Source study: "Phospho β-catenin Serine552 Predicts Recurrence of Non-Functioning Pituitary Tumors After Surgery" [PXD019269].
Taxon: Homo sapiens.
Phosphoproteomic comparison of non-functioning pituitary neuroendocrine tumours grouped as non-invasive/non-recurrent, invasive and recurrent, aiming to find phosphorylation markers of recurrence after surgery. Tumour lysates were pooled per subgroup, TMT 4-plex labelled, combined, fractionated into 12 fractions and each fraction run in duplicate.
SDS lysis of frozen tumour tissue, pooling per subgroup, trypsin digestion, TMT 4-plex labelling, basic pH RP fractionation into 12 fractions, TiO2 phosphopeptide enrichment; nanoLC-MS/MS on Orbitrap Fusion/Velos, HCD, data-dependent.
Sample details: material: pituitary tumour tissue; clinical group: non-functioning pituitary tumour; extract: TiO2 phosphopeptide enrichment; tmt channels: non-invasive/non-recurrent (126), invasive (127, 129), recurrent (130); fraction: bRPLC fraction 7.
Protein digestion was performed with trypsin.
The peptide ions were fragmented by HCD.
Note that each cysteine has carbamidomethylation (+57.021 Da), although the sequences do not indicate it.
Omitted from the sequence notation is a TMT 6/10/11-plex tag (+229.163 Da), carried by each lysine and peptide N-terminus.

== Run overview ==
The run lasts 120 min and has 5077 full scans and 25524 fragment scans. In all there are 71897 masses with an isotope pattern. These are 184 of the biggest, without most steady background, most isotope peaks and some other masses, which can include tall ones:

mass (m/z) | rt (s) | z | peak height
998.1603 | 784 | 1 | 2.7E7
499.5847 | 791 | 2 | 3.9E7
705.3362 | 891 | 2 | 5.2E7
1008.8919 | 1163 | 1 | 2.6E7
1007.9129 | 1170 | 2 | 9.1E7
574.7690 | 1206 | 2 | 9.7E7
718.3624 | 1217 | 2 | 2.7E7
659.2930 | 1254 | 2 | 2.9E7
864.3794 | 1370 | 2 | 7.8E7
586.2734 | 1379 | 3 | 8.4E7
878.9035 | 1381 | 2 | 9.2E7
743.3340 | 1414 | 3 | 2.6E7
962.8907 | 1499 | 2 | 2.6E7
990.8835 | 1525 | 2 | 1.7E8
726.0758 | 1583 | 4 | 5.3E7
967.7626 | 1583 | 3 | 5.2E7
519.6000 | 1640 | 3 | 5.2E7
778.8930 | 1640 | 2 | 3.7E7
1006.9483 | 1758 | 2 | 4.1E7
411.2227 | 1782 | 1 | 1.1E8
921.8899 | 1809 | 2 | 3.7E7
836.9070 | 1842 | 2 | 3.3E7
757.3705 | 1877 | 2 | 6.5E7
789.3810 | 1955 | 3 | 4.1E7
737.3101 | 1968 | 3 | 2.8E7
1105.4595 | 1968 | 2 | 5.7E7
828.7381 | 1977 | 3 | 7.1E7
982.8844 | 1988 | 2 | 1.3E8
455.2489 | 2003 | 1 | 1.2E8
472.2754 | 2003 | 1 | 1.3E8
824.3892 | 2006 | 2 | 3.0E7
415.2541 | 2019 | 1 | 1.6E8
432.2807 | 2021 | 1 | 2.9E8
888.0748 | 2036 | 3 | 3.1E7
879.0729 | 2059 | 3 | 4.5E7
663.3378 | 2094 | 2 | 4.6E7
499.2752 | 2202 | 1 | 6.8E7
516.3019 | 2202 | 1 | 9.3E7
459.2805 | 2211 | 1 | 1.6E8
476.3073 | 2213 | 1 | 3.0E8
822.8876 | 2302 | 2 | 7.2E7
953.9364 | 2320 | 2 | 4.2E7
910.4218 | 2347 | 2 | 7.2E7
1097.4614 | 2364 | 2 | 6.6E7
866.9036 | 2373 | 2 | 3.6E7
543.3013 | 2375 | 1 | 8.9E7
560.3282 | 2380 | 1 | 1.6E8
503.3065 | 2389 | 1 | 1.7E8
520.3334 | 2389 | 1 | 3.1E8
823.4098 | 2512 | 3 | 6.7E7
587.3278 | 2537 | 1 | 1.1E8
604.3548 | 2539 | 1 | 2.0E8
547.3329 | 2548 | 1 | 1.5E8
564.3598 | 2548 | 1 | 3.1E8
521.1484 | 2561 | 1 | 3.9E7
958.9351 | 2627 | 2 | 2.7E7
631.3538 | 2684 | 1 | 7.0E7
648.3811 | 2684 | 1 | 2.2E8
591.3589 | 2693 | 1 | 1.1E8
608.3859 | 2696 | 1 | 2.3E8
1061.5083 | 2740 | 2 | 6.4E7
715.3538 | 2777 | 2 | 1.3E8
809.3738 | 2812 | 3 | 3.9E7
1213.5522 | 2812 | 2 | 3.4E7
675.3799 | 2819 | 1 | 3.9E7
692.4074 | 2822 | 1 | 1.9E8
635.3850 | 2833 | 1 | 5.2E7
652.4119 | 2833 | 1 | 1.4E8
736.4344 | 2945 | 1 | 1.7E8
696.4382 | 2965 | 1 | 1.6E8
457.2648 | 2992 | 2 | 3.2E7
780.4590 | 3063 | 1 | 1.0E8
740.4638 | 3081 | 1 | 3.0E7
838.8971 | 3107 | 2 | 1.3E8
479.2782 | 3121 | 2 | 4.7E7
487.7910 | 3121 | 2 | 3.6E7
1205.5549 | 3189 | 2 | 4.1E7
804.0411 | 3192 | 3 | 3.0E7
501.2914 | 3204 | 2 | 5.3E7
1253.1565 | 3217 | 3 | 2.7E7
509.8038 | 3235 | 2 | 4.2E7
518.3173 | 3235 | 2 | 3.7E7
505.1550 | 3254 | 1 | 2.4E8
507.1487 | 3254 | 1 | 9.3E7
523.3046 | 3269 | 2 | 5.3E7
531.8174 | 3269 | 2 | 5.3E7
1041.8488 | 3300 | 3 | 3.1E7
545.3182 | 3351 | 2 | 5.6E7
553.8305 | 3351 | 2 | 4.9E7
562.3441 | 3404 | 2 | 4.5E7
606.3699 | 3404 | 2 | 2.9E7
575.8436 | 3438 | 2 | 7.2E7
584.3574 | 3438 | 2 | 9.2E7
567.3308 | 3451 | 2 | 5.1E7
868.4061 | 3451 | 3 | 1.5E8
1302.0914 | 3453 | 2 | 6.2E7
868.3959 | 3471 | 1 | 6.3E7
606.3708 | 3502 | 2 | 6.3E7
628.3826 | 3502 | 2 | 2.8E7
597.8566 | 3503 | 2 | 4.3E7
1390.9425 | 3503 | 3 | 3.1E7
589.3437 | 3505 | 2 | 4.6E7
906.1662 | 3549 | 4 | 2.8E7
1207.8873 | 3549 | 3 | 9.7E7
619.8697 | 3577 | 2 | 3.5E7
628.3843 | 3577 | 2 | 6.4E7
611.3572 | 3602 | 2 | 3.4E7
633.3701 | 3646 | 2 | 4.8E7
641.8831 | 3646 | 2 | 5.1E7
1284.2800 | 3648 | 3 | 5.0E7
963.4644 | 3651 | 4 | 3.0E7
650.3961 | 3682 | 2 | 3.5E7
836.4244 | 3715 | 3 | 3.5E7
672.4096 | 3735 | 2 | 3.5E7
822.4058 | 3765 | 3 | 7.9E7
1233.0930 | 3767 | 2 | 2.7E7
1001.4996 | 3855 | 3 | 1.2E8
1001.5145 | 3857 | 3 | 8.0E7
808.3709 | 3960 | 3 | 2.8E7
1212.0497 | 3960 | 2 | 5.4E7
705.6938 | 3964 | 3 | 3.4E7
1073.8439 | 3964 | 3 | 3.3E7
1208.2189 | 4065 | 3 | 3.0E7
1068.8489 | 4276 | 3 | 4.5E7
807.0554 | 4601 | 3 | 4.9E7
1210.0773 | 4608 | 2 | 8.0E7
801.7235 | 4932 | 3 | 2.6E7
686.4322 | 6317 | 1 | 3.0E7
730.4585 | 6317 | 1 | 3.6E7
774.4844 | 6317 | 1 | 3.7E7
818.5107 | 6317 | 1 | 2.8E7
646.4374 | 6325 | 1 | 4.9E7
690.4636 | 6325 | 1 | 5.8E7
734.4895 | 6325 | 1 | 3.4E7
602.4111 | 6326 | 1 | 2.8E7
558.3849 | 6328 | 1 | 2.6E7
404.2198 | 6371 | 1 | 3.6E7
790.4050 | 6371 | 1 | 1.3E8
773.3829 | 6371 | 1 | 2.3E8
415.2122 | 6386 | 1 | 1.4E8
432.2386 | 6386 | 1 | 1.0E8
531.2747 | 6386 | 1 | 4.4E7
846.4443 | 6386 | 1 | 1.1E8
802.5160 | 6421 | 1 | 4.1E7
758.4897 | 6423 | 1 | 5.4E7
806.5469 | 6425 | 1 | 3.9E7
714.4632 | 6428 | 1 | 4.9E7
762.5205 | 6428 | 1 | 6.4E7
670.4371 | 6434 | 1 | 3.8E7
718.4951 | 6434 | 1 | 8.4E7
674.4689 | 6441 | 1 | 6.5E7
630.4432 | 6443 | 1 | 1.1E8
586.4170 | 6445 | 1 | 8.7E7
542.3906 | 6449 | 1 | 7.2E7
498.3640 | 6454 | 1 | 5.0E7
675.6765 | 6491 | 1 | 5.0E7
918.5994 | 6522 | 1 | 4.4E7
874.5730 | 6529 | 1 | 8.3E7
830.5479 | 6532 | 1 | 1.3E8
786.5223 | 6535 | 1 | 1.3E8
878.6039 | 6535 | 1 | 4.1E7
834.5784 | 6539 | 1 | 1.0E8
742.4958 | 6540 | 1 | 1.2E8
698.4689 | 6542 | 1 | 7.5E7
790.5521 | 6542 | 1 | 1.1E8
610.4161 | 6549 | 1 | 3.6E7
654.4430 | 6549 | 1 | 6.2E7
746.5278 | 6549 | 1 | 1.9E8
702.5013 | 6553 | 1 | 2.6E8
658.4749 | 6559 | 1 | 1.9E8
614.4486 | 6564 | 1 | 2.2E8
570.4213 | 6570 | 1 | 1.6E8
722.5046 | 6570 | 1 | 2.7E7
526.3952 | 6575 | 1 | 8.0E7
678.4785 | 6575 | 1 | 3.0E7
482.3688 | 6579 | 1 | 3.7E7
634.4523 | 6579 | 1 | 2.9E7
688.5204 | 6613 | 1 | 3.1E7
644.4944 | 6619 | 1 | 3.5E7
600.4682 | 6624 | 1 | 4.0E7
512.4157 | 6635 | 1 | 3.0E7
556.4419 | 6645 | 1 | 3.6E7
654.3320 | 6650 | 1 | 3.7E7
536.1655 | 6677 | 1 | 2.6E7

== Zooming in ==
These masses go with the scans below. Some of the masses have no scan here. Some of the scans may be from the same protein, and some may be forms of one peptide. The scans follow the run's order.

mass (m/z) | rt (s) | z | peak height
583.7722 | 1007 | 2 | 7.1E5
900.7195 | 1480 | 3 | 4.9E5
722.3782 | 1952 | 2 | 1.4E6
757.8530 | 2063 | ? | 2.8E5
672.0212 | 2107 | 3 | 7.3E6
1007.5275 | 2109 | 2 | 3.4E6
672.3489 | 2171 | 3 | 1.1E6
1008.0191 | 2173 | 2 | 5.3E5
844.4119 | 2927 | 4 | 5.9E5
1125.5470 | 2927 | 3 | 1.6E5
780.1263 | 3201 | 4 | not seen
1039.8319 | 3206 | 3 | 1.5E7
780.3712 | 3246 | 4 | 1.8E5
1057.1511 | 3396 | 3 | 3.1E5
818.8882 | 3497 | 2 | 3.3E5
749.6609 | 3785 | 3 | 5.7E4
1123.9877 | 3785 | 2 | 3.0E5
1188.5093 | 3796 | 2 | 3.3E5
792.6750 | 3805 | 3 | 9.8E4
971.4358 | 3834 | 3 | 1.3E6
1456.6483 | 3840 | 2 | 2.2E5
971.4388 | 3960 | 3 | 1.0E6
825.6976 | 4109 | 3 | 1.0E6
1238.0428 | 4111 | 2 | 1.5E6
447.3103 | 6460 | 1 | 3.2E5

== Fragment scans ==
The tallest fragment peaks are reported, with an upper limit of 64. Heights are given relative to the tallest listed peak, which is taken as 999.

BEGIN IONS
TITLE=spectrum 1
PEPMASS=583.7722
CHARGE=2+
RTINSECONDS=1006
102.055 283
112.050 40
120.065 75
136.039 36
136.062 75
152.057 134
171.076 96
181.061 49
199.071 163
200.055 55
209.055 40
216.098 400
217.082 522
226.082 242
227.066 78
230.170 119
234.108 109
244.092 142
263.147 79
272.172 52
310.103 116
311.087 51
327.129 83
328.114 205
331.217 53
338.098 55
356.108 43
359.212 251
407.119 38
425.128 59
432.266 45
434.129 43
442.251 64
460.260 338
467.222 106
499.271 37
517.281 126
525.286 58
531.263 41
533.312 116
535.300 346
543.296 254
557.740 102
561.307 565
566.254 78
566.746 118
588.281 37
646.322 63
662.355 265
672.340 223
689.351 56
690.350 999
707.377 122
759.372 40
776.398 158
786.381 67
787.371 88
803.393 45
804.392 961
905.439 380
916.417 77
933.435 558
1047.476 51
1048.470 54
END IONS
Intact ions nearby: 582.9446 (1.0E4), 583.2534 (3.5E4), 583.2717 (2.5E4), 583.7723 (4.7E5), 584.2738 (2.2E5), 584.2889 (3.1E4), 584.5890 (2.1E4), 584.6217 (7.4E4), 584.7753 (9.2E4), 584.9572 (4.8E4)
Potential peptides:
  ETTENENT	99%
Explained peaks: 102.055 y1-H2O, 120.065 y1, 216.098 y2-H2O, 217.082 y2-NH3, 226.082 int EN-H2O, 230.170 cleaved tag, 234.108 y2, 244.092 int EN, 331.217 a1, 359.212 b1, 432.266 a2, 442.251 b2-H2O, 460.260 b2, 533.312 a3, 543.296 b3-H2O, 561.307 b3, 662.355 a4, 672.340 b4-H2O, 690.350 b4, 776.398 a5, 786.381 b5-H2O, 787.371 b5-NH3, 804.392 b5, 905.439 a6, 916.417 b6-NH3, 933.435 b6, 1047.476 b7, 1048.470 b7 M+1

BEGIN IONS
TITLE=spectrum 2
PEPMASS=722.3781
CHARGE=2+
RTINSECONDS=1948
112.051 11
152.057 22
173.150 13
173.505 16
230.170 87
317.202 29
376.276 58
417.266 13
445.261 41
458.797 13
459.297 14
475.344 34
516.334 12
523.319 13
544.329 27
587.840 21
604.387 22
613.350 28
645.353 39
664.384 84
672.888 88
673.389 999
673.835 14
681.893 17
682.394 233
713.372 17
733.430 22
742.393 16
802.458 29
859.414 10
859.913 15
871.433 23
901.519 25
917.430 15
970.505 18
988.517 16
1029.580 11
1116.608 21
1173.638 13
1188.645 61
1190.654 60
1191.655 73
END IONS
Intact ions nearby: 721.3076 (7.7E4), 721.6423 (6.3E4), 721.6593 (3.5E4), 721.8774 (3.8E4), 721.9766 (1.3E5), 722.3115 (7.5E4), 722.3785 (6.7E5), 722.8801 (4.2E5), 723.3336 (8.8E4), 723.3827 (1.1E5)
Potential peptides:
  SQVS[+79.9663]EEVK	99%
Explained peaks: 230.170 cleaved tag, 317.202 b1, 376.276 y1, 417.266 a2, 445.261 b2, 475.344 y2, 516.334 a3, 544.329 b3, 604.387 y3, 613.350 b4-H3PO4, 673.389 precursor-H3PO4(2+), 713.372 precursor-H2O(2+), 733.430 y4, 742.393 b5-H3PO4, 802.458 y5-H3PO4, 871.433 b6-H3PO4, 901.519 y6-H3PO4, 970.505 b7-H3PO4, 1029.580 y7-H3PO4

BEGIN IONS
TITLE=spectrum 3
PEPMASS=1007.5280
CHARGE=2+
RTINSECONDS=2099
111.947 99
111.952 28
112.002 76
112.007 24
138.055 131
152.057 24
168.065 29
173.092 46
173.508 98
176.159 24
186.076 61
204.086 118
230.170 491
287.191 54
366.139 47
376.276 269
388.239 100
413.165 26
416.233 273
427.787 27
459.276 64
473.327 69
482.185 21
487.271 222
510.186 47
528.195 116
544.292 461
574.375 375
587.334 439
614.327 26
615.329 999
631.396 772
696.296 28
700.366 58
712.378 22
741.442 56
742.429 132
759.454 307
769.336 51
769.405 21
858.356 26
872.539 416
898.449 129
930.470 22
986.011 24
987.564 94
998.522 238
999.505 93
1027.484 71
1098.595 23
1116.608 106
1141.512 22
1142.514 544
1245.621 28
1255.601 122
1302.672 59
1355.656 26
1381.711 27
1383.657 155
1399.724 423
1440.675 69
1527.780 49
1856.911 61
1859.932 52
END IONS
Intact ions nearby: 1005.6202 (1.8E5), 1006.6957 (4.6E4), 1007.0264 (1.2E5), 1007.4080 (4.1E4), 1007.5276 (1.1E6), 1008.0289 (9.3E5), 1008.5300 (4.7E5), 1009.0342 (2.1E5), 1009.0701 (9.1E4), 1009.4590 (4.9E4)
Potential peptides:
  GEAGAPGEEDIQGPTK	99%
Explained peaks: 230.170 cleaved tag, 287.191 b1, 376.276 y1, 388.239 a2, 413.165 int PGEE, 416.233 b2, 459.276 a3, 487.271 b3, 528.195 int PGEED, 544.292 b4, 574.375 y3, 587.334 a5, 614.327 y9-H2O(2+), 615.329 b5, 631.396 y4, 700.366 y11(2+), 712.378 b6, 741.442 y5-H2O, 742.429 y5-NH3, 759.454 y5, 769.405 b7, 872.539 y6, 898.449 b8, 987.564 y7, 998.522 precursor-H2O(2+), 1027.484 b9, 1098.595 y8-H2O, 1116.608 y8, 1142.514 b10, 1255.601 b11, 1302.672 y10, 1355.656 a12, 1381.711 y11-H2O, 1383.657 b12, 1399.724 y11, 1440.675 b13, 1527.780 y13

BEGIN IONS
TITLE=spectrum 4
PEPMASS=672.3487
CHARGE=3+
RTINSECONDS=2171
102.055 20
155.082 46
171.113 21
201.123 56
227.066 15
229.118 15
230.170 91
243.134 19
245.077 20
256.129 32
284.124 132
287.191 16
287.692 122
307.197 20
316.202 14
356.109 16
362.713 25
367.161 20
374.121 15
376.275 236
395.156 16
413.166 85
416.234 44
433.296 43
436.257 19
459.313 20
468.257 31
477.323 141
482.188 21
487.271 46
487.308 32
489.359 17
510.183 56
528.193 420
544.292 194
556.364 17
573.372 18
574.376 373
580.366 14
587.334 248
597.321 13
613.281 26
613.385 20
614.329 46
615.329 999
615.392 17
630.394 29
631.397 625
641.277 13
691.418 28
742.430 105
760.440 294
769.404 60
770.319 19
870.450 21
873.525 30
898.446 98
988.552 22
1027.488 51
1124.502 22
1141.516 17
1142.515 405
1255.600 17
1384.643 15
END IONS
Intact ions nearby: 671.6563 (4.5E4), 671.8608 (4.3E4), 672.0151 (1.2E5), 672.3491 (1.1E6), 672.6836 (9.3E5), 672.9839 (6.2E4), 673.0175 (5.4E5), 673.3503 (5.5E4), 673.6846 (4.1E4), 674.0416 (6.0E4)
Against scan 3, the neutral mass is about 0.98 Da heavier. Recurring here: scan 3's b7, b8, b9, b10, b11, y1, y3 and y4. Shifted by that mass: that scan's b12 to 1384.643, y5 to 760.440, y6 to 873.525, y7 to 988.552.
Potential peptides:
  GEAGAPGEEDIQ[+0.9840]GPTK	99%
Explained peaks: 102.055 E immonium, 155.082 int PG, 201.123 int DI-CO, 227.066 int ED-H2O, 229.118 int DI, 230.170 cleaved tag, 243.134 int IQ[+0.9840], 245.077 int ED, 256.129 int GPT, 284.124 int PGE, 287.191 b1, 287.692 y3(2+), 307.197 y4-H2O(2+), 316.202 y4(2+), 356.109 int EED-H2O, 374.121 int EED, 376.275 y1, 413.166 int PGEE, 416.234 b2, 459.313 y2-H2O, 477.323 y2, 487.271 b3, 528.193 int PGEED, 544.292 b4, 556.364 y3-H2O, 574.376 y3, 587.334 a5, 597.321 b5-H2O, 613.385 y4-H2O, 615.329 b5, 631.397 y4, 641.277 int PGEEDI, 742.430 y5-H2O, 760.440 y5, 769.404 b7, 870.450 a8, 873.525 y6, 898.446 b8, 988.552 y7, 1027.488 b9, 1124.502 b10-H2O, 1142.515 b10, 1255.600 b11, 1384.643 b12

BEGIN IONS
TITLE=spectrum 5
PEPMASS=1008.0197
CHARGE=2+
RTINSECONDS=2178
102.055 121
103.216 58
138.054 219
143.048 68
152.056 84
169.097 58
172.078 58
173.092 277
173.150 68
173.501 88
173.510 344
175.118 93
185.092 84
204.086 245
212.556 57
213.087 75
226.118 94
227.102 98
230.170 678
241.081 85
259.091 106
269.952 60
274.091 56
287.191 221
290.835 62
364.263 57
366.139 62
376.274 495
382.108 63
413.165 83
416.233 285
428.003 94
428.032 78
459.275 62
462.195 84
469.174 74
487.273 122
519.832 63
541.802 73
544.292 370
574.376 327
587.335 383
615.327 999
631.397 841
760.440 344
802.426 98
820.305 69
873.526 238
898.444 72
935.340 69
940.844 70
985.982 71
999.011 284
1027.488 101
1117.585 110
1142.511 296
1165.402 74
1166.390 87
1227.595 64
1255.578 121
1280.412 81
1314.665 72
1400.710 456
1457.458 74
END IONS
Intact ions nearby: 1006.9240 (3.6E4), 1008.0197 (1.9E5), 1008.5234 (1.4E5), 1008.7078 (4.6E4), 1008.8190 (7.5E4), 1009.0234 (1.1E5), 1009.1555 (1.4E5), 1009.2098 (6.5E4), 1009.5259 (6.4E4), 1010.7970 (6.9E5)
Same neutral mass as scan 4, at another charge and at about the same time. Shared peaks include that scan's b8, b9, b10, y1, y3, y4, y5 and y6.
Potential peptides:
  GEAGAPGEEDIQ[+0.9840]GPTK	99%
Explained peaks: 102.055 E immonium, 169.097 int AP, 226.118 int GAP, 230.170 cleaved tag, 241.081 int EE-H2O, 259.091 int EE, 287.191 b1, 376.274 y1, 413.165 int PGEE, 416.233 b2, 459.275 a3, 487.273 b3, 544.292 b4, 574.376 y3, 587.335 a5, 615.327 b5, 631.397 y4, 760.440 y5, 873.526 y6, 898.444 b8, 999.011 precursor-H2O(2+), 1027.488 b9, 1117.585 y8, 1142.511 b10, 1400.710 y11

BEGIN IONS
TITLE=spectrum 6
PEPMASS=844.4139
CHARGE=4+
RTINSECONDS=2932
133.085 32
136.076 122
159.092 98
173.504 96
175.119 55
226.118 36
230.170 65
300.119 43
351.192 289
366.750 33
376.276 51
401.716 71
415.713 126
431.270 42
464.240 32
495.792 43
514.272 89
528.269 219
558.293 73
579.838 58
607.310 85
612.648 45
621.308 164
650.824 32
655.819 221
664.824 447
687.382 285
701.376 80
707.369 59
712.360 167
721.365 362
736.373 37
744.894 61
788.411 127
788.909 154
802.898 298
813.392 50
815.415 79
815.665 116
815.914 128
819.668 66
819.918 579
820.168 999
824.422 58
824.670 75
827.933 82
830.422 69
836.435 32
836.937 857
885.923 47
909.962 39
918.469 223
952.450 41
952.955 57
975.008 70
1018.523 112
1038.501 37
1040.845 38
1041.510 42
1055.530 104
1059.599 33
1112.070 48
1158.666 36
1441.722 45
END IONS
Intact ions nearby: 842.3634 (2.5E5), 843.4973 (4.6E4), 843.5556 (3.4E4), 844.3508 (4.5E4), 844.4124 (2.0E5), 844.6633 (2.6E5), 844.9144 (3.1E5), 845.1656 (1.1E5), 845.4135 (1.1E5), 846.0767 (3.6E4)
Potential peptides:
  ERADEPQWSLYPSDSQVS[+79.9663]EEVKTR	95%
Explained peaks: 136.076 Y immonium, 159.092 W immonium, 175.119 y1, 226.118 int PQ, 230.170 cleaved tag, 300.119 int PSD, 351.192 b4(2+), 366.750 y4(2+), 415.713 b5(2+), 431.270 y5(2+), 464.240 b6(2+), 495.792 y6(2+), 528.269 b7(2+), 579.838 y8-H3PO4(2+), 621.308 b8(2+), 655.819 b9-H2O(2+), 664.824 b9(2+), 687.382 y10-H3PO4(2+), 701.376 b4, 712.360 b10-H2O(2+), 721.365 b10(2+), 736.373 y10(2+), 744.894 y11-H3PO4(2+), 788.411 y12-H3PO4(2+), 788.909 y12-H3PO4(2+) M+1, 802.898 b11(2+), 813.392 b5-NH3, 819.918 precursor-H3PO4(4+), 820.168 precursor-H3PO4(4+) M+1, 830.422 b5, 836.937 y13-H3PO4(2+), 885.923 y13(2+), 918.469 y14-H3PO4(2+), 952.450 b14(2+), 952.955 b14(2+) M+1, 975.008 y15-H3PO4(2+), 1018.523 y16-H3PO4(2+), 1038.501 b7-NH3, 1055.530 b7, 1059.599 y7-H3PO4, 1158.666 y8-H3PO4, 1441.722 b10

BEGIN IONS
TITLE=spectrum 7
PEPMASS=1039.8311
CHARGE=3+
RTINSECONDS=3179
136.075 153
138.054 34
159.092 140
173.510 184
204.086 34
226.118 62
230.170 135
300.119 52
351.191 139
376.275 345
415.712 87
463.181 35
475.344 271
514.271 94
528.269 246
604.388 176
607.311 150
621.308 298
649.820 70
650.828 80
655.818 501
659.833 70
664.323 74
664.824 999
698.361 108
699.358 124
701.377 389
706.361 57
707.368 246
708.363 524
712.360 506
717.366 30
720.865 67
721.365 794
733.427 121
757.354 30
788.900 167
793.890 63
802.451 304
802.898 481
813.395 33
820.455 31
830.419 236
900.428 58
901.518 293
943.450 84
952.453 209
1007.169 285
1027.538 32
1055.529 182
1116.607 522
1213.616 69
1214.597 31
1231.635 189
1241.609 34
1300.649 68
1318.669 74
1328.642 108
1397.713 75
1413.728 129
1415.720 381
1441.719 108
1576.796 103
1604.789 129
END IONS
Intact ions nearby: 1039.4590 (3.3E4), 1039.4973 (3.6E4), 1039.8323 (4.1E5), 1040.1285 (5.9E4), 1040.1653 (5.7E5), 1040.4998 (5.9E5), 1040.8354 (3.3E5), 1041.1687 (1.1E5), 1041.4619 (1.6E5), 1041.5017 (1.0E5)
Relative to scan 6, the neutral mass is about 257.16 Da lighter. Shared peaks include scan 6's b7, b7(2+), b8(2+), b9(2+), b10, b10(2+), b11(2+) and b14(2+). Shifted by that mass, divided by the ion's charge: scan 6's y13(2+) to 757.354 (y11(2+) here).
Potential peptides:
  ERADEPQWSLYPSDSQVS[+79.9663]EEVK	98%
Explained peaks: 136.075 Y immonium, 159.092 W immonium, 226.118 int PQ, 230.170 cleaved tag, 300.119 int PSD, 351.191 b4(2+), 376.275 y1, 415.712 b5(2+), 463.181 int YPSD, 475.344 y2, 528.269 b7(2+), 604.388 y3, 621.308 b8(2+), 655.818 b9-H2O(2+), 659.833 y10-H3PO4(2+), 664.824 b9(2+), 701.377 b4, 708.363 y11-H3PO4(2+), 712.360 b10-H2O(2+), 721.365 b10(2+), 733.427 y4, 757.354 y11(2+), 793.890 b11-H2O(2+), 802.451 y5-H3PO4, 802.898 b11(2+), 813.395 b5-NH3, 830.419 b5, 900.428 y5, 901.518 y6-H3PO4, 943.450 b14-H2O(2+), 952.453 b14(2+), 1007.169 precursor-H3PO4(3+), 1027.538 a7, 1055.529 b7, 1116.607 y8-H3PO4, 1213.616 a8, 1231.635 y9-H3PO4, 1241.609 b8, 1300.649 a9, 1318.669 y10-H3PO4, 1328.642 b9, 1413.728 a10, 1415.720 y11-H3PO4, 1441.719 b10, 1576.796 a11, 1604.789 b11

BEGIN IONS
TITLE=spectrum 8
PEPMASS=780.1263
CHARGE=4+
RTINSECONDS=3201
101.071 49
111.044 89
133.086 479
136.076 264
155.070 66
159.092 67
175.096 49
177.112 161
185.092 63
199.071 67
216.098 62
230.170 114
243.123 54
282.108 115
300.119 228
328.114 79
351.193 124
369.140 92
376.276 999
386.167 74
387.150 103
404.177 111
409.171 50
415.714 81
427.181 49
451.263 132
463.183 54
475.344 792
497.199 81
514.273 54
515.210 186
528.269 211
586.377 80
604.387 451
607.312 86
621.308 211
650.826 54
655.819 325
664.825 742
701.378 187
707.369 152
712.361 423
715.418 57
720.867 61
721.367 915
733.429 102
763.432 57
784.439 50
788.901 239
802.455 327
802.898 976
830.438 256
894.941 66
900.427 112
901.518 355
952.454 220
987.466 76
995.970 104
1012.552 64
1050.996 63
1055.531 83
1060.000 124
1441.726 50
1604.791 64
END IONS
Same neutral mass as scan 7, at another charge and at about the same time. Recurring here: that scan's b11, b11(2+), b14(2+), y1, y2, y3, y4 and y5.
Potential peptides:
  ERADEPQWSLYPSDSQVS[+79.9663]EEVK	99%
Explained peaks: 101.071 Q immonium, 136.076 Y immonium, 159.092 W immonium, 185.092 int PS, 216.098 int SQ, 230.170 cleaved tag, 282.108 int PSD-H2O, 300.119 int PSD, 351.193 b4(2+), 376.276 y1, 387.150 int PSDS, 415.714 b5(2+), 451.263 y6-H3PO4(2+), 463.183 int YPSD, 475.344 y2, 515.210 int PSDSQ, 528.269 b7(2+), 586.377 y3-H2O, 604.387 y3, 621.308 b8(2+), 655.819 b9-H2O(2+), 664.825 b9(2+), 701.378 b4, 712.361 b10-H2O(2+), 715.418 y4-H2O, 721.367 b10(2+), 733.429 y4, 802.455 y5-H3PO4, 802.898 b11(2+), 894.941 b13(2+), 900.427 y5, 901.518 y6-H3PO4, 952.454 b14(2+), 987.466 b15-NH3(2+), 995.970 b15(2+), 1050.996 b16-H2O(2+), 1055.531 b7, 1060.000 b16(2+), 1441.726 b10, 1604.791 b11

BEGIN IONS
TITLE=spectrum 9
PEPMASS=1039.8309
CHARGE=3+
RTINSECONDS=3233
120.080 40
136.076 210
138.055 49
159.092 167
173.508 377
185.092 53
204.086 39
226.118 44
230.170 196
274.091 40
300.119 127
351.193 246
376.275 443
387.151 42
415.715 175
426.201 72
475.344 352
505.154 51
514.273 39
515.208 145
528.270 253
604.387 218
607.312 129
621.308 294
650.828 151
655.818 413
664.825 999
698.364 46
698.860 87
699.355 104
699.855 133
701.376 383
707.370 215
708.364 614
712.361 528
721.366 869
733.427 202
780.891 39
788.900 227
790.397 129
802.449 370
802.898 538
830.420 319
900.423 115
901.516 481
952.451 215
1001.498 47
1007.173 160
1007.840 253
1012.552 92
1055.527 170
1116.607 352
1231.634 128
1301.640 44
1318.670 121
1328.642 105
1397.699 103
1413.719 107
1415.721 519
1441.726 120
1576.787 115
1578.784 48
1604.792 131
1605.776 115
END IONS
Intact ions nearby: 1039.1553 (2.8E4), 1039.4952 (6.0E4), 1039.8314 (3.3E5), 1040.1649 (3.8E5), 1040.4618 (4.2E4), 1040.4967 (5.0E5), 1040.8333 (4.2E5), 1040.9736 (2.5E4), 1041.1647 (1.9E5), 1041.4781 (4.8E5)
Same precursor as scan 7. The peaks in common include that scan's b11, b11(2+), b14(2+), y1, y2, y3, y4 and y5.
Potential peptides:
  ERADEPQWSLYPSDSQVS[+79.9663]EEVK	98%
Explained peaks: 136.076 Y immonium, 159.092 W immonium, 185.092 int PS, 226.118 int PQ, 230.170 cleaved tag, 300.119 int PSD, 351.193 b4(2+), 376.275 y1, 387.151 int PSDS, 415.715 b5(2+), 475.344 y2, 515.208 int PSDSQ, 528.270 b7(2+), 604.387 y3, 621.308 b8(2+), 655.818 b9-H2O(2+), 664.825 b9(2+), 701.376 b4, 708.364 y11-H3PO4(2+), 712.361 b10-H2O(2+), 721.366 b10(2+), 733.427 y4, 802.449 y5-H3PO4, 802.898 b11(2+), 830.420 b5, 900.423 y5, 901.516 y6-H3PO4, 952.451 b14(2+), 1007.173 precursor-H3PO4(3+), 1055.527 b7, 1116.607 y8-H3PO4, 1231.634 y9-H3PO4, 1318.670 y10-H3PO4, 1328.642 b9, 1415.721 y11-H3PO4, 1441.726 b10, 1576.787 a11, 1578.784 y12-H3PO4, 1604.792 b11

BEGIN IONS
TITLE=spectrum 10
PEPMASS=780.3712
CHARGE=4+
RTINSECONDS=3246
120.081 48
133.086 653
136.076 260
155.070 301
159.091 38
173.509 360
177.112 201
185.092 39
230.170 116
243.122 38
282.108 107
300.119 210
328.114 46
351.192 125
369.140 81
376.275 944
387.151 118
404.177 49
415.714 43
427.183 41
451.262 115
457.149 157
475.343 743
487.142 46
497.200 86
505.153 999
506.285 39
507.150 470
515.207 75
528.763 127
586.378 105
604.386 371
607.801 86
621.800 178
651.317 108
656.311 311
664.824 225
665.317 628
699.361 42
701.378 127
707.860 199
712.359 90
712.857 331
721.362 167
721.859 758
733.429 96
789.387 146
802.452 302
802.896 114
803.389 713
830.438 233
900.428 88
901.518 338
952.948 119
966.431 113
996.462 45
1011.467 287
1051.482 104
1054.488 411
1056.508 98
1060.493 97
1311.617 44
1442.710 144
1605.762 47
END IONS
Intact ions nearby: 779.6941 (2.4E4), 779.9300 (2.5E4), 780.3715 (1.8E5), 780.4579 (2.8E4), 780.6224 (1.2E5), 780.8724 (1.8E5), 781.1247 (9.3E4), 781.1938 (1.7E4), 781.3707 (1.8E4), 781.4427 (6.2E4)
Compared with scan 8, the neutral mass is about 0.98 Da heavier. The peaks in common include scan 8's b4, b4(2+), b5(2+), y1, y2, y3, y4 and y5. Moved by the same mass, divided by the ion's charge: that scan's b7 to 1056.508, b7(2+) to 528.763, b8(2+) to 621.800, b9(2+) to 665.317, b10 to 1442.710.
Potential peptides:
  ERADEPQ[+0.9840]WSLYPSDSQVS[+79.9663]EEVK	90%
Explained peaks: 136.076 Y immonium, 159.091 W immonium, 185.092 int PS, 230.170 cleaved tag, 282.108 int PSD-H2O, 300.119 int PSD, 351.192 b4(2+), 376.275 y1, 387.151 int PSDS, 415.714 b5(2+), 451.262 y6-H3PO4(2+), 475.343 y2, 515.207 int PSDSQ, 528.763 b7(2+), 586.378 y3-H2O, 604.386 y3, 607.801 y8(2+), 621.800 b8(2+), 656.311 b9-H2O(2+), 665.317 b9(2+), 701.378 b4, 712.857 b10-H2O(2+), 721.859 b10(2+), 733.429 y4, 802.452 y5-H3PO4, 803.389 b11(2+), 900.428 y5, 901.518 y6-H3PO4, 952.948 b14(2+), 996.462 b15(2+), 1051.482 b16-H2O(2+), 1056.508 b7, 1060.493 b16(2+), 1311.617 b9-H2O, 1442.710 b10, 1605.762 b11

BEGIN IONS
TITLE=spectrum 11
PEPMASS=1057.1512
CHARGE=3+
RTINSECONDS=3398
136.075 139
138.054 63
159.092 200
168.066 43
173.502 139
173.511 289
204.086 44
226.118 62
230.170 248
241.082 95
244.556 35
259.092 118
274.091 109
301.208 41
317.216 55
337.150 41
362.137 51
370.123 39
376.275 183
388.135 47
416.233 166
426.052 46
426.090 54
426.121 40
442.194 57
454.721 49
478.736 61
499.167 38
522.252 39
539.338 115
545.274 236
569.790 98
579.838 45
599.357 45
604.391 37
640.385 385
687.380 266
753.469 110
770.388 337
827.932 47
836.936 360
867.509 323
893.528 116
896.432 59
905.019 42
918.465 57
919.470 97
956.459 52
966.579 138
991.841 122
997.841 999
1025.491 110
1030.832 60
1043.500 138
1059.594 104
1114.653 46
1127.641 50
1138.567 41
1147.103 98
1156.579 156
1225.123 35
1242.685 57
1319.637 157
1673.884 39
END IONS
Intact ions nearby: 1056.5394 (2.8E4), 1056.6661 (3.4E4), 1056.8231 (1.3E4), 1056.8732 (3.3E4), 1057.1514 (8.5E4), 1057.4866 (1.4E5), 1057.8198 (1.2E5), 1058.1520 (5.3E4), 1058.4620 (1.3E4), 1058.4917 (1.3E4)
Potential peptides:
  ADEPQWSLYPS[+79.9663]DSQVS[+79.9663]EEVKTR	50%
  ADEPQWSLY[+79.9663]PSDSQVS[+79.9663]EEVKTR	20%
  ADEPQWSLYPS[+79.9663]DSQVSEEVKT[+79.9663]R	10%
  ADEPQWSLYPSDS[+79.9663]QVS[+79.9663]EEVKTR	5%
Too few site-determining ions to place the modification firmly.
Explained peaks, assuming the first: 136.075 Y immonium, 159.092 W immonium, 230.170 cleaved tag, 301.208 b1, 317.216 y3(2+), 416.233 b2, 426.090 int S[+79.9663]EE, 545.274 b3, 579.838 y8-H3PO4(2+), 687.380 y10-H3PO4(2+), 770.388 b5, 956.459 b6, 1025.491 b7-H2O, 1043.500 b7, 1059.594 y7-H3PO4, 1138.567 b8-H2O, 1156.579 b8, 1319.637 b9

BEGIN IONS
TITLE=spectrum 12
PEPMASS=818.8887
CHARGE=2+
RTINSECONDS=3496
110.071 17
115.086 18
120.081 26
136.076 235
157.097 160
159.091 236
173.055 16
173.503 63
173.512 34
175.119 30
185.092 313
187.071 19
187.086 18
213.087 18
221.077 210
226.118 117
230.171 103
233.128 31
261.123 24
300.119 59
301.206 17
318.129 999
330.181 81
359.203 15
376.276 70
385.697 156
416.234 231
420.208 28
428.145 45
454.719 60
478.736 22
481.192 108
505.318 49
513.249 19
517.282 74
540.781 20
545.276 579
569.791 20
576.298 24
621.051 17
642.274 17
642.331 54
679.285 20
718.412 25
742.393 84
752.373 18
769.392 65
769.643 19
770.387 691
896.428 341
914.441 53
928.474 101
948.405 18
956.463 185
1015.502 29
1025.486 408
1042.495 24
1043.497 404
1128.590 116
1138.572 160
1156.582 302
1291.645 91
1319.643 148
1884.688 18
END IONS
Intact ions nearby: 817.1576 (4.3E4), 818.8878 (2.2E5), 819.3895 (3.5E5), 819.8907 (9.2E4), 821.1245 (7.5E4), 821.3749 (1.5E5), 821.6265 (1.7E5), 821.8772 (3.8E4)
Potential peptides:
  ADEPQWSLYPSD	99%
Explained peaks: 136.076 Y immonium, 157.097 int PS-CO, 159.091 W immonium, 185.092 int PS, 221.077 y2, 226.118 int PQ, 230.171 cleaved tag, 233.128 int YP-CO, 261.123 int YP, 300.119 y3-H2O, 301.206 b1, 318.129 y3, 416.234 b2, 481.192 y4, 517.282 a3, 545.276 b3, 642.331 b4, 742.393 a5, 752.373 b5-H2O, 770.387 b5, 928.474 a6, 956.463 b6, 1015.502 a7, 1025.486 b7-H2O, 1043.497 b7, 1128.590 a8, 1138.572 b8-H2O, 1156.582 b8, 1291.645 a9, 1319.643 b9

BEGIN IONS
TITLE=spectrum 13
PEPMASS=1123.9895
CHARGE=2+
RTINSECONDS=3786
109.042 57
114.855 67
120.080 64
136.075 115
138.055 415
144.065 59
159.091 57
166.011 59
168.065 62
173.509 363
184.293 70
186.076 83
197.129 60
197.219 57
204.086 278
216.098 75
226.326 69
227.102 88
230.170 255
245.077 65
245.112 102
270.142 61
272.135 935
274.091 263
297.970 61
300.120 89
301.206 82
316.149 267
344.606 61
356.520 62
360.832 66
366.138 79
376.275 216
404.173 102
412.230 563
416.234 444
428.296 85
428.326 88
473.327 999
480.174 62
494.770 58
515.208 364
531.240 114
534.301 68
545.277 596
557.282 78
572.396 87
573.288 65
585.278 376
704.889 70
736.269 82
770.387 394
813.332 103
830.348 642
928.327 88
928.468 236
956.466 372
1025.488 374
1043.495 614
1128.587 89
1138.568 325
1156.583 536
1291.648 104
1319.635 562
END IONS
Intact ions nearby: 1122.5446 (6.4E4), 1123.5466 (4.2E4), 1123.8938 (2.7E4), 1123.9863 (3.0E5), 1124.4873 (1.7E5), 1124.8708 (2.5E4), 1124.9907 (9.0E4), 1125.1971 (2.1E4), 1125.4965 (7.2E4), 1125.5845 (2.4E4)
Relative to scan 12, the neutral mass is about 610.20 Da heavier. Recurring here: that scan's b1, b2, b3, b5, b6, b7, b8 and b9. Moved by the same mass: scan 12's y3 to 928.327 (y8 here).
Potential peptides:
  ADEPQWSLYPSDSQVS[+79.9663]E	85%
  ADEPQWSLYPSDS[+79.9663]QVSE	10%
Too few site-determining ions to place the modification firmly.
Explained peaks, assuming the first: 136.075 Y immonium, 159.091 W immonium, 216.098 int SQ, 227.102 int EP, 230.170 cleaved tag, 245.077 int DE, 300.120 int PSD, 301.206 b1, 316.149 y3-H3PO4, 416.234 b2, 515.208 int PSDSQ, 531.240 y5-H3PO4, 545.277 b3, 770.387 b5, 830.348 y8-H3PO4, 928.327 y8, 928.468 a6, 956.466 b6, 1025.488 b7-H2O, 1043.495 b7, 1128.587 a8, 1138.568 b8-H2O, 1156.583 b8, 1291.648 a9, 1319.635 b9

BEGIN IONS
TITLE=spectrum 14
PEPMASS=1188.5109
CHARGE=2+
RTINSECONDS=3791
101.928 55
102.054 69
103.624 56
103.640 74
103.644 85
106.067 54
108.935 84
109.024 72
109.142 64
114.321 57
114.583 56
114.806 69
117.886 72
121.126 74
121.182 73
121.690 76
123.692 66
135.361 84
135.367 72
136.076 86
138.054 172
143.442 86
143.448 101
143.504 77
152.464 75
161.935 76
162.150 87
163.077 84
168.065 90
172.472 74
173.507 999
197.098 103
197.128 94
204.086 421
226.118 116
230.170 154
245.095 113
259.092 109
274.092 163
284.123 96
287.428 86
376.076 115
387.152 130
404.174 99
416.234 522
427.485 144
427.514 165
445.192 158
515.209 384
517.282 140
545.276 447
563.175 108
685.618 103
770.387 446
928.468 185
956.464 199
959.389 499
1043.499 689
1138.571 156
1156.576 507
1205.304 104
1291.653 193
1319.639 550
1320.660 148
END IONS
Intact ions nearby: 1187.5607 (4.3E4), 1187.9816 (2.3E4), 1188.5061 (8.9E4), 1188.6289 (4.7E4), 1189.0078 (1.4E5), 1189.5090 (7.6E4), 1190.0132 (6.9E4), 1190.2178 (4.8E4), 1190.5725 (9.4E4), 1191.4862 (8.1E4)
Compared with scan 13, this peptide measures about 129.04 Da heavier. Shared peaks include that scan's b2, b3, b5, b6, b7, b8 and b9.
Potential peptides:
  ADEPQWSLYPSDSQVS[+79.9663]EE	55%
  ADEPQWSLYPS[+79.9663]DSQVSEE	15%
  ADEPQWSLYPSDS[+79.9663]QVSEE	15%
Too few site-determining ions to place the modification firmly.
Explained peaks, assuming the first: 102.054 E immonium, 136.076 Y immonium, 226.118 int PQ, 230.170 cleaved tag, 259.092 y2-H2O, 387.152 int PSDS, 416.234 b2, 445.192 y4-H3PO4, 515.209 int PSDSQ, 517.282 a3, 545.276 b3, 770.387 b5, 928.468 a6, 956.464 b6, 959.389 y9-H3PO4, 1043.499 b7, 1138.571 b8-H2O, 1156.576 b8, 1291.653 a9, 1319.639 b9

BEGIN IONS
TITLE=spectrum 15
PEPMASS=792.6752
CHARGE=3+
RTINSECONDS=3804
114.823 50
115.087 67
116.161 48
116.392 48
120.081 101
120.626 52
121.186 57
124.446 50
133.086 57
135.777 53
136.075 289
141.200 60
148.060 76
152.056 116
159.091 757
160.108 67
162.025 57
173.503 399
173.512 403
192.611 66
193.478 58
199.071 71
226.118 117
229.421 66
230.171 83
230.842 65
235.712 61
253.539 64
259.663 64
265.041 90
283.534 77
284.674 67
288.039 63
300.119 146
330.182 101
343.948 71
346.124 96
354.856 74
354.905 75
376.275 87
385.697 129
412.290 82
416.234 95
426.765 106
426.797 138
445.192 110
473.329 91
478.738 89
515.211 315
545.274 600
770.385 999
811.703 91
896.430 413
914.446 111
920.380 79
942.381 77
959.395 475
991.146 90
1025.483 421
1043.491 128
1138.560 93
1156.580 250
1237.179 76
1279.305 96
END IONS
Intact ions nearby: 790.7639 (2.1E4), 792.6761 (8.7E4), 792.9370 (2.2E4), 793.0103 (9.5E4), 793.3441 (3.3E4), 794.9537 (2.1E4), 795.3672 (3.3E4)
Compared with scan 13, this peptide measures about 129.04 Da heavier. Shared peaks include scan 13's b2, b3, b5, b7 and b8.
Potential peptides:
  ADEPQWSLYPSDSQVS[+79.9663]EE	65%
  ADEPQWSLYPS[+79.9663]DSQVSEE	15%
  ADEPQWSLYPSDS[+79.9663]QVSEE	10%
Too few site-determining ions to place the modification firmly.
Explained peaks, assuming the first: 136.075 Y immonium, 148.060 y1, 159.091 W immonium, 226.118 int PQ, 230.171 cleaved tag, 300.119 int PSD, 346.124 y3-H3PO4, 416.234 b2, 445.192 y4-H3PO4, 515.211 int PSDSQ, 545.274 b3, 770.385 b5, 959.395 y9-H3PO4, 1025.483 b7-H2O, 1043.491 b7, 1138.560 b8-H2O, 1156.580 b8

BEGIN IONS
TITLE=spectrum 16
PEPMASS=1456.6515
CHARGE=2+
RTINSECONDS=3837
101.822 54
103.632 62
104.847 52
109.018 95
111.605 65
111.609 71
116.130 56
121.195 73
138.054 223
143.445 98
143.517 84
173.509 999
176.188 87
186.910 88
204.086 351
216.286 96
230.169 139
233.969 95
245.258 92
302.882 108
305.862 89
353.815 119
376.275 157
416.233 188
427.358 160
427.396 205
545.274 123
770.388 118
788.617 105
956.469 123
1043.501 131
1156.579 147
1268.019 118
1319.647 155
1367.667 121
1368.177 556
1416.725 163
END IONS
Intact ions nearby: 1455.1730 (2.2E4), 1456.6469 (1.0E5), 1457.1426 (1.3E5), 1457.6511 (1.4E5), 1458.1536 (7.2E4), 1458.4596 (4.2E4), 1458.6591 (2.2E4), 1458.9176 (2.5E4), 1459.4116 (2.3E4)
Potential peptides:
  ADEPQWSLYPS[+79.9663]DSQVS[+79.9663]EEVK	45%
  ADEPQWSLYPSDS[+79.9663]QVS[+79.9663]EEVK	30%
  ADEPQWSLYPS[+79.9663]DS[+79.9663]QVSEEVK	15%
Too few site-determining ions to place the modification firmly.
Explained peaks, assuming the first: 230.169 cleaved tag, 376.275 y1, 416.233 b2, 545.274 b3, 770.388 b5, 956.469 b6, 1043.501 b7, 1156.579 b8, 1319.647 b9

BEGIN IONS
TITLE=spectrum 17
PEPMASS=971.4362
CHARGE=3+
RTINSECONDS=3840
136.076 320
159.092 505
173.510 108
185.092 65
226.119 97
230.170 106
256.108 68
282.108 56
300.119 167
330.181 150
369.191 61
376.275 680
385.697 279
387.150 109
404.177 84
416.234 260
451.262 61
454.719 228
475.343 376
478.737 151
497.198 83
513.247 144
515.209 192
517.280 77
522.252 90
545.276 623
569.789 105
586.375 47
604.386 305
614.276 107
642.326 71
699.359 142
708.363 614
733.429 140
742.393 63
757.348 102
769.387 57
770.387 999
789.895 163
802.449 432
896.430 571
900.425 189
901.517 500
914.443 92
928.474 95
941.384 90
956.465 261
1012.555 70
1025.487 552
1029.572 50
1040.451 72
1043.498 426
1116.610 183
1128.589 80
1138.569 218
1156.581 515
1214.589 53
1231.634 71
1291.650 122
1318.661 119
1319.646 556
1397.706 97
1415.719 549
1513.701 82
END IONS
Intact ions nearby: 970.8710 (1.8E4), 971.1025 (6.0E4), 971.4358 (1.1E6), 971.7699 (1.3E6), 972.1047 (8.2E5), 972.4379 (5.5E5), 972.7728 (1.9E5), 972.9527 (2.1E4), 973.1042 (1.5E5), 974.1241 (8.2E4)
Relative to scan 9, this peptide measures about 205.18 Da lighter. The peaks in common include that scan's y1, y2, y3, y4 and y5.
Potential peptides:
  ADEPQWS[+79.9663]LYPSDSQVS[+79.9663]EEVK	55%
  ADEPQWSLY[+79.9663]PSDSQVS[+79.9663]EEVK	25%
  ADEPQWSLYPS[+79.9663]DSQVS[+79.9663]EEVK	15%
Too few site-determining ions to place the modification firmly.
Explained peaks, assuming the first: 136.076 Y immonium, 159.092 W immonium, 185.092 int PS, 226.119 int PQ, 230.170 cleaved tag, 282.108 int PSD-H2O, 300.119 int PSD, 376.275 y1, 387.150 int PSDS, 416.234 b2, 451.262 y6-H3PO4(2+), 475.343 y2, 515.209 int PSDSQ, 517.280 a3, 545.276 b3, 586.375 y3-H2O, 604.386 y3, 614.276 int PSDSQV, 642.326 b4, 708.363 y11-H3PO4(2+), 733.429 y4, 742.393 a5, 757.348 y11(2+), 770.387 b5, 789.895 y12-H3PO4(2+), 802.449 y5-H3PO4, 900.425 y5, 901.517 y6-H3PO4, 928.474 a6, 956.465 b6, 1025.487 b7-H3PO4, 1029.572 y7-H3PO4, 1116.610 y8-H3PO4, 1138.569 b8-H3PO4, 1214.589 y8, 1231.634 y9-H3PO4, 1318.661 y10-H3PO4, 1415.719 y11-H3PO4, 1513.701 y11

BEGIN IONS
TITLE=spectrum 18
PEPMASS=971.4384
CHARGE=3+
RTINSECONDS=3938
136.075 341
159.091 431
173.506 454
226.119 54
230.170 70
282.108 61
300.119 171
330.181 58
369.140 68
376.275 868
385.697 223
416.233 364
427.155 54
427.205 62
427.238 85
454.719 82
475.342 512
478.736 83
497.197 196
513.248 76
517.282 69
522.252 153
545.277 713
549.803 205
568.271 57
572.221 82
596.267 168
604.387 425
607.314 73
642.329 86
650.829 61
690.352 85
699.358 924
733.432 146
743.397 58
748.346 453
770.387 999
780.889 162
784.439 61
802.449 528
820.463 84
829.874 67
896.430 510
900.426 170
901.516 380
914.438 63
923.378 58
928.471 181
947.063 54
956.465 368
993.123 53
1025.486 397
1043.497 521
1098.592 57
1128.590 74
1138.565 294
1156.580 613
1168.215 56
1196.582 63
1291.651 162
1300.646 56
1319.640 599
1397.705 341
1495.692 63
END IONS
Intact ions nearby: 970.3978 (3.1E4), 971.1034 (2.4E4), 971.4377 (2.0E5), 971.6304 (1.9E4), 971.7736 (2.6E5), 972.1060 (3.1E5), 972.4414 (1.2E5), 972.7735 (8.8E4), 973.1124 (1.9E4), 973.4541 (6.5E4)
Relative to scan 9, this peptide measures about 205.18 Da lighter. Shared peaks include scan 9's y1, y2, y3, y4 and y5.
Potential peptides:
  ADEPQWSLYPSDS[+79.9663]QVS[+79.9663]EEVK	70%
  ADEPQWSLYPS[+79.9663]DSQVS[+79.9663]EEVK	30%
Too few site-determining ions to place the modification firmly.
Explained peaks, assuming the first: 136.075 Y immonium, 159.091 W immonium, 226.119 int PQ, 230.170 cleaved tag, 282.108 int PSD-H2O, 300.119 int PSD, 376.275 y1, 416.233 b2, 475.342 y2, 517.282 a3, 545.277 b3, 604.387 y3, 642.329 b4, 733.432 y4, 748.346 y11-H3PO4(2+), 770.387 b5, 802.449 y5-H3PO4, 829.874 y12-H3PO4(2+), 900.426 y5, 901.516 y6-H3PO4, 928.471 a6, 956.465 b6, 1025.486 b7-H2O, 1043.497 b7, 1128.590 a8, 1138.565 b8-H2O, 1156.580 b8, 1196.582 y8-H3PO4, 1291.651 a9, 1319.640 b9, 1495.692 y11-H3PO4

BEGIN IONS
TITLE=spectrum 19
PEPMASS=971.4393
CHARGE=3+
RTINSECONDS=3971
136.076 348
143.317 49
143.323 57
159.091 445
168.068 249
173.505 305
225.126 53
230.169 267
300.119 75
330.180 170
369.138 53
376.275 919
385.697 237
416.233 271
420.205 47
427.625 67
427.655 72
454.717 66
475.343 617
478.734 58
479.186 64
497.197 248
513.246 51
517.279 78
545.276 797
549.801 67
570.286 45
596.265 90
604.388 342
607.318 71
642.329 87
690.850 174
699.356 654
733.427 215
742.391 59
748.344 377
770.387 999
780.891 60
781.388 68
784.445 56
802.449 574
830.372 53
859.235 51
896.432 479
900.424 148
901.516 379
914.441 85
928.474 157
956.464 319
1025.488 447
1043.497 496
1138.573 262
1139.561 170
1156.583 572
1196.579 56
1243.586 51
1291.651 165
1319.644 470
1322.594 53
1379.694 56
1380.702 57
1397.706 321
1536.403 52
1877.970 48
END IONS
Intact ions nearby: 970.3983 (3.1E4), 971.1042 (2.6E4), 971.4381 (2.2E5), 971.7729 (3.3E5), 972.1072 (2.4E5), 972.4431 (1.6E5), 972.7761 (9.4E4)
Against scan 9, the neutral mass is about 205.17 Da lighter. Shared peaks include that scan's y1, y2, y3, y4 and y5.
Potential peptides:
  ADEPQWSLYPSDS[+79.9663]QVS[+79.9663]EEVK	80%
  ADEPQWSLYPS[+79.9663]DSQVS[+79.9663]EEVK	20%
Too few site-determining ions to place the modification firmly.
Explained peaks, assuming the first: 136.076 Y immonium, 159.091 W immonium, 230.169 cleaved tag, 300.119 int PSD, 376.275 y1, 416.233 b2, 475.343 y2, 517.279 a3, 545.276 b3, 604.388 y3, 642.329 b4, 733.427 y4, 742.391 a5, 748.344 y11-H3PO4(2+), 770.387 b5, 802.449 y5-H3PO4, 900.424 y5, 901.516 y6-H3PO4, 928.474 a6, 956.464 b6, 1025.488 b7-H2O, 1043.497 b7, 1138.573 b8-H2O, 1139.561 b8-NH3, 1156.583 b8, 1196.579 y8-H3PO4, 1291.651 a9, 1319.644 b9

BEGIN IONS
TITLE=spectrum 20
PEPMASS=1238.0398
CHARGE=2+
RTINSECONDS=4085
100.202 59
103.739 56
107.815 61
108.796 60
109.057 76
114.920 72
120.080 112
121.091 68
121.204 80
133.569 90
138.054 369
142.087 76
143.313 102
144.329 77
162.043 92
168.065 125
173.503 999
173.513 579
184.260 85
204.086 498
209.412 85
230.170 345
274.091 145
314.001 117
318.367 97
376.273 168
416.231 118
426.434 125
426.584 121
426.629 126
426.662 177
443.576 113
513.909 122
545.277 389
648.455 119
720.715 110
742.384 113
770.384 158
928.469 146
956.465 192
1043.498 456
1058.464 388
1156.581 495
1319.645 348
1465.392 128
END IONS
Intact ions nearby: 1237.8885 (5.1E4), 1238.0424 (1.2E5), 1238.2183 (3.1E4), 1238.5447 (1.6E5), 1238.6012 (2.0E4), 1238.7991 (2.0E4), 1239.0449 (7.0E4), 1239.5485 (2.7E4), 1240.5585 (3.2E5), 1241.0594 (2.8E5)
Potential peptides:
  ADEPQWSLYPSDSQVS[+79.9663]EEV	40%
  ADEPQWSLYPSDS[+79.9663]QVSEEV	20%
  ADEPQWSLYPS[+79.9663]DSQVSEEV	20%
Too few site-determining ions to place the modification firmly.
Explained peaks, assuming the first: 230.170 cleaved tag, 416.231 b2, 545.277 b3, 770.384 b5, 928.469 a6, 956.465 b6, 1043.498 b7, 1058.464 y10-H3PO4, 1156.581 b8, 1319.645 b9

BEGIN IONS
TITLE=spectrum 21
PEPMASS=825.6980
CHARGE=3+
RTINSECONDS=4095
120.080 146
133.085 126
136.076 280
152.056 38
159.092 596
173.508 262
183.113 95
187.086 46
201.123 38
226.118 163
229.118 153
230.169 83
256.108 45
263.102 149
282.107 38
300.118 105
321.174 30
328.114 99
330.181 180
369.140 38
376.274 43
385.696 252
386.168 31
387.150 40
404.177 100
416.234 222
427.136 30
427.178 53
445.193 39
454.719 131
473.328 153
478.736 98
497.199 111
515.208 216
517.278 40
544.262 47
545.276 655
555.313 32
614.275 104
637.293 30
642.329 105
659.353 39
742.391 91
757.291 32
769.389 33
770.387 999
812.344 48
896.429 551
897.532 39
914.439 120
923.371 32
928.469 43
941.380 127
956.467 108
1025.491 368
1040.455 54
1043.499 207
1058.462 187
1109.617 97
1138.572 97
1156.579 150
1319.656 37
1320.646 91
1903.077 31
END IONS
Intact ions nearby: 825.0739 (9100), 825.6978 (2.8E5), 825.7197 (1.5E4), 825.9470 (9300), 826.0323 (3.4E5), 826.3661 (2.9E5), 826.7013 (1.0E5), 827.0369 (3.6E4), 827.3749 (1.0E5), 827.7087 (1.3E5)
Compared with scan 13, this peptide measures about 228.11 Da heavier. The peaks in common include scan 13's b2, b3, b5, b6, b7, b8 and b9.
Potential peptides:
  ADEPQWSLYPSDSQVS[+79.9663]EEV	60%
  ADEPQWSLYPS[+79.9663]DSQVSEEV	20%
  ADEPQWSLYPSDS[+79.9663]QVSEEV	20%
Too few site-determining ions to place the modification firmly.
Explained peaks, assuming the first: 136.076 Y immonium, 159.092 W immonium, 183.113 int SL-H2O, 201.123 int SL, 226.118 int PQ, 229.118 y2-H2O, 230.169 cleaved tag, 282.107 int PSD-H2O, 300.118 int PSD, 387.150 int PSDS, 416.234 b2, 445.193 y4-H3PO4, 515.208 int PSDSQ, 517.278 a3, 544.262 y5-H3PO4, 545.276 b3, 614.275 int PSDSQV, 642.329 b4, 742.391 a5, 770.387 b5, 928.469 a6, 956.467 b6, 1025.491 b7-H2O, 1043.499 b7, 1058.462 y10-H3PO4, 1138.572 b8-H2O, 1156.579 b8, 1319.656 b9

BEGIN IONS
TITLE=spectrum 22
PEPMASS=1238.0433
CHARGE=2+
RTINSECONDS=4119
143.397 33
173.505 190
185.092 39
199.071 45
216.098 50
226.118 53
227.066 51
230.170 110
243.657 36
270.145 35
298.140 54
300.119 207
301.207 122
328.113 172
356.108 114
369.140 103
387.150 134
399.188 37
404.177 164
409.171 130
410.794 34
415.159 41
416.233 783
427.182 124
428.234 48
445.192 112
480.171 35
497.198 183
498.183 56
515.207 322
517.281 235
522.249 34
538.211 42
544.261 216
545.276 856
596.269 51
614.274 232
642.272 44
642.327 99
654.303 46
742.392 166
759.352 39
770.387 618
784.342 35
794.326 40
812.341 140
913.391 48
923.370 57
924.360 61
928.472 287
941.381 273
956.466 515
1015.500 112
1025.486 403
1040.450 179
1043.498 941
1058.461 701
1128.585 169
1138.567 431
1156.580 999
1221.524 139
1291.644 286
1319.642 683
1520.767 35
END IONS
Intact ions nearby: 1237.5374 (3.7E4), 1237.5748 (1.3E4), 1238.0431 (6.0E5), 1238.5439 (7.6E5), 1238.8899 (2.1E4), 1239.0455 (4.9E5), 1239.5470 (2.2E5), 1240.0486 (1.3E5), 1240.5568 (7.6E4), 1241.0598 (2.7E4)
Relative to scan 13, the neutral mass is about 228.11 Da heavier. Shared peaks include that scan's b1, b2, b3, b5, b6, b7, b8 and b9.
Potential peptides:
  ADEPQWSLYPSDSQVS[+79.9663]EEV	85%
  ADEPQWSLYPSDS[+79.9663]QVSEEV	10%
  ADEPQWSLYPS[+79.9663]DSQVSEEV	5%
Too few site-determining ions to place the modification firmly.
Explained peaks, assuming the first: 185.092 int PS, 216.098 int SQ, 226.118 int PQ, 230.170 cleaved tag, 300.119 int PSD, 301.207 b1, 387.150 int PSDS, 416.233 b2, 445.192 y4-H3PO4, 515.207 int PSDSQ, 517.281 a3, 544.261 y5-H3PO4, 545.276 b3, 614.274 int PSDSQV, 642.327 b4, 742.392 a5, 759.352 y7-H3PO4, 770.387 b5, 928.472 a6, 956.466 b6, 1015.500 a7, 1025.486 b7-H2O, 1043.498 b7, 1058.461 y10-H3PO4, 1128.585 a8, 1138.567 b8-H2O, 1156.580 b8, 1221.524 y11-H3PO4, 1291.644 a9, 1319.642 b9

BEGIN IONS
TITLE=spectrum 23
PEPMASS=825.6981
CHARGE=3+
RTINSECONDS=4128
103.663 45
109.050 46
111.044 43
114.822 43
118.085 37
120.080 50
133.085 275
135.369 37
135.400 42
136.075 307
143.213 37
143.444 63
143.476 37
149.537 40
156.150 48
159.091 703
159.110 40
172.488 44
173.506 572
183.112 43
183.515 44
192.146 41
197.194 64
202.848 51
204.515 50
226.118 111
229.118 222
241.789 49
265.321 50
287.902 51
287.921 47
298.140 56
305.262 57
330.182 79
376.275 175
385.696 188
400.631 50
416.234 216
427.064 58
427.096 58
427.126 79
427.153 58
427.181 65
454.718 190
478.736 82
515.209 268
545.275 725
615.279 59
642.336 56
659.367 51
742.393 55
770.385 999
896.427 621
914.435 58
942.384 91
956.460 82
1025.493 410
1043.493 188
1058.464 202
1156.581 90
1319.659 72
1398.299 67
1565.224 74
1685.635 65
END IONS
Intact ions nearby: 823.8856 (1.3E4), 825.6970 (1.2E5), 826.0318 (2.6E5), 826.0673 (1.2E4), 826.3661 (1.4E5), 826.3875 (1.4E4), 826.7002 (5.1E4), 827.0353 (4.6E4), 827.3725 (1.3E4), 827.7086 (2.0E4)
The same neutral mass as scan 22, in a different charge state and at about the same time. Shared peaks include that scan's b2, b3, b4, b5, b6, b7, b8 and b9.
Potential peptides:
  ADEPQWSLYPSDSQVS[+79.9663]EEV	50%
  ADEPQWSLYPS[+79.9663]DSQVSEEV	25%
  ADEPQWSLYPSDS[+79.9663]QVSEEV	20%
Too few site-determining ions to place the modification firmly.
Explained peaks, assuming the first: 118.085 y1, 136.075 Y immonium, 159.091 W immonium, 226.118 int PQ, 229.118 y2-H2O, 416.234 b2, 515.209 int PSDSQ, 545.275 b3, 642.336 b4, 742.393 a5, 770.385 b5, 956.460 b6, 1025.493 b7-H2O, 1043.493 b7, 1058.464 y10-H3PO4, 1156.581 b8, 1319.659 b9

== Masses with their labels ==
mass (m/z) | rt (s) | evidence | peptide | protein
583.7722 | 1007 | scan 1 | ETTENENT | CHGB
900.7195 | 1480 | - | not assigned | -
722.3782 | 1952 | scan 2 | SQVS[+79.9663]EEVK | CHGB
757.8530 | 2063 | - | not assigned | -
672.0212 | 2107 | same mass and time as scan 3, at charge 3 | GEAGAPGEEDIQGPTK | CHGB
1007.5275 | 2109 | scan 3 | GEAGAPGEEDIQGPTK | CHGB
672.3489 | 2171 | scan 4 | GEAGAPGEEDIQ[+0.9840]GPTK | CHGB
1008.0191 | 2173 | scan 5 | GEAGAPGEEDIQ[+0.9840]GPTK | CHGB
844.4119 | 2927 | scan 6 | ERADEPQWSLYPSDSQVS[+79.9663]EEVKTR | CHGB
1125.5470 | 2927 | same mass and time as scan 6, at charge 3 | ERADEPQWSLYPSDSQVS[+79.9663]EEVKTR | CHGB
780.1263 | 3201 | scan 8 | ERADEPQWSLYPSDSQVS[+79.9663]EEVK | CHGB
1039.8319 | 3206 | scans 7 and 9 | ERADEPQWSLYPSDSQVS[+79.9663]EEVK | CHGB
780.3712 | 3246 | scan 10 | ERADEPQ[+0.9840]WSLYPSDSQVS[+79.9663]EEVK | CHGB
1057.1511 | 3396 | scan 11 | ADEPQWSLYPS[+79.9663]DSQVS[+79.9663]EEVKTR (site uncertain) | CHGB
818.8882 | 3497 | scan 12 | ADEPQWSLYPSD | CHGB
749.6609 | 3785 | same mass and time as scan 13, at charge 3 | ADEPQWSLYPSDSQVS[+79.9663]E (site uncertain) | CHGB
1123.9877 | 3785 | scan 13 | ADEPQWSLYPSDSQVS[+79.9663]E (site uncertain) | CHGB
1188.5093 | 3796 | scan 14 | ADEPQWSLYPSDSQVS[+79.9663]EE (site uncertain) | CHGB
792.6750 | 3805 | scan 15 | ADEPQWSLYPSDSQVS[+79.9663]EE (site uncertain) | CHGB
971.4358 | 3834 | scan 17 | ADEPQWS[+79.9663]LYPSDSQVS[+79.9663]EEVK (site uncertain) | CHGB
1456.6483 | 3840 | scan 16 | ADEPQWSLYPS[+79.9663]DSQVS[+79.9663]EEVK (site uncertain) | CHGB
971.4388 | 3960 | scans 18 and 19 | ADEPQWSLYPSDS[+79.9663]QVS[+79.9663]EEVK (site uncertain) | CHGB
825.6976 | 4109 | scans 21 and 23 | ADEPQWSLYPSDSQVS[+79.9663]EEV (site uncertain) | CHGB
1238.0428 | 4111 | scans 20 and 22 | ADEPQWSLYPSDSQVS[+79.9663]EEV (site uncertain) | CHGB
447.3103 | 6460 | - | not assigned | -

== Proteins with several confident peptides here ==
- Scans 1, 2, 3, 4, 5, 6, 7, 8, 9, 10, 11, 12, 13, 14, 15, 16, 17, 18, 19, 20, 21, 22 and 23: 11 peptides of Secretogranin-1 (CHGB, P05060). These scans cover residues 72-79, 102-117 and 132-155 of its 677 residues.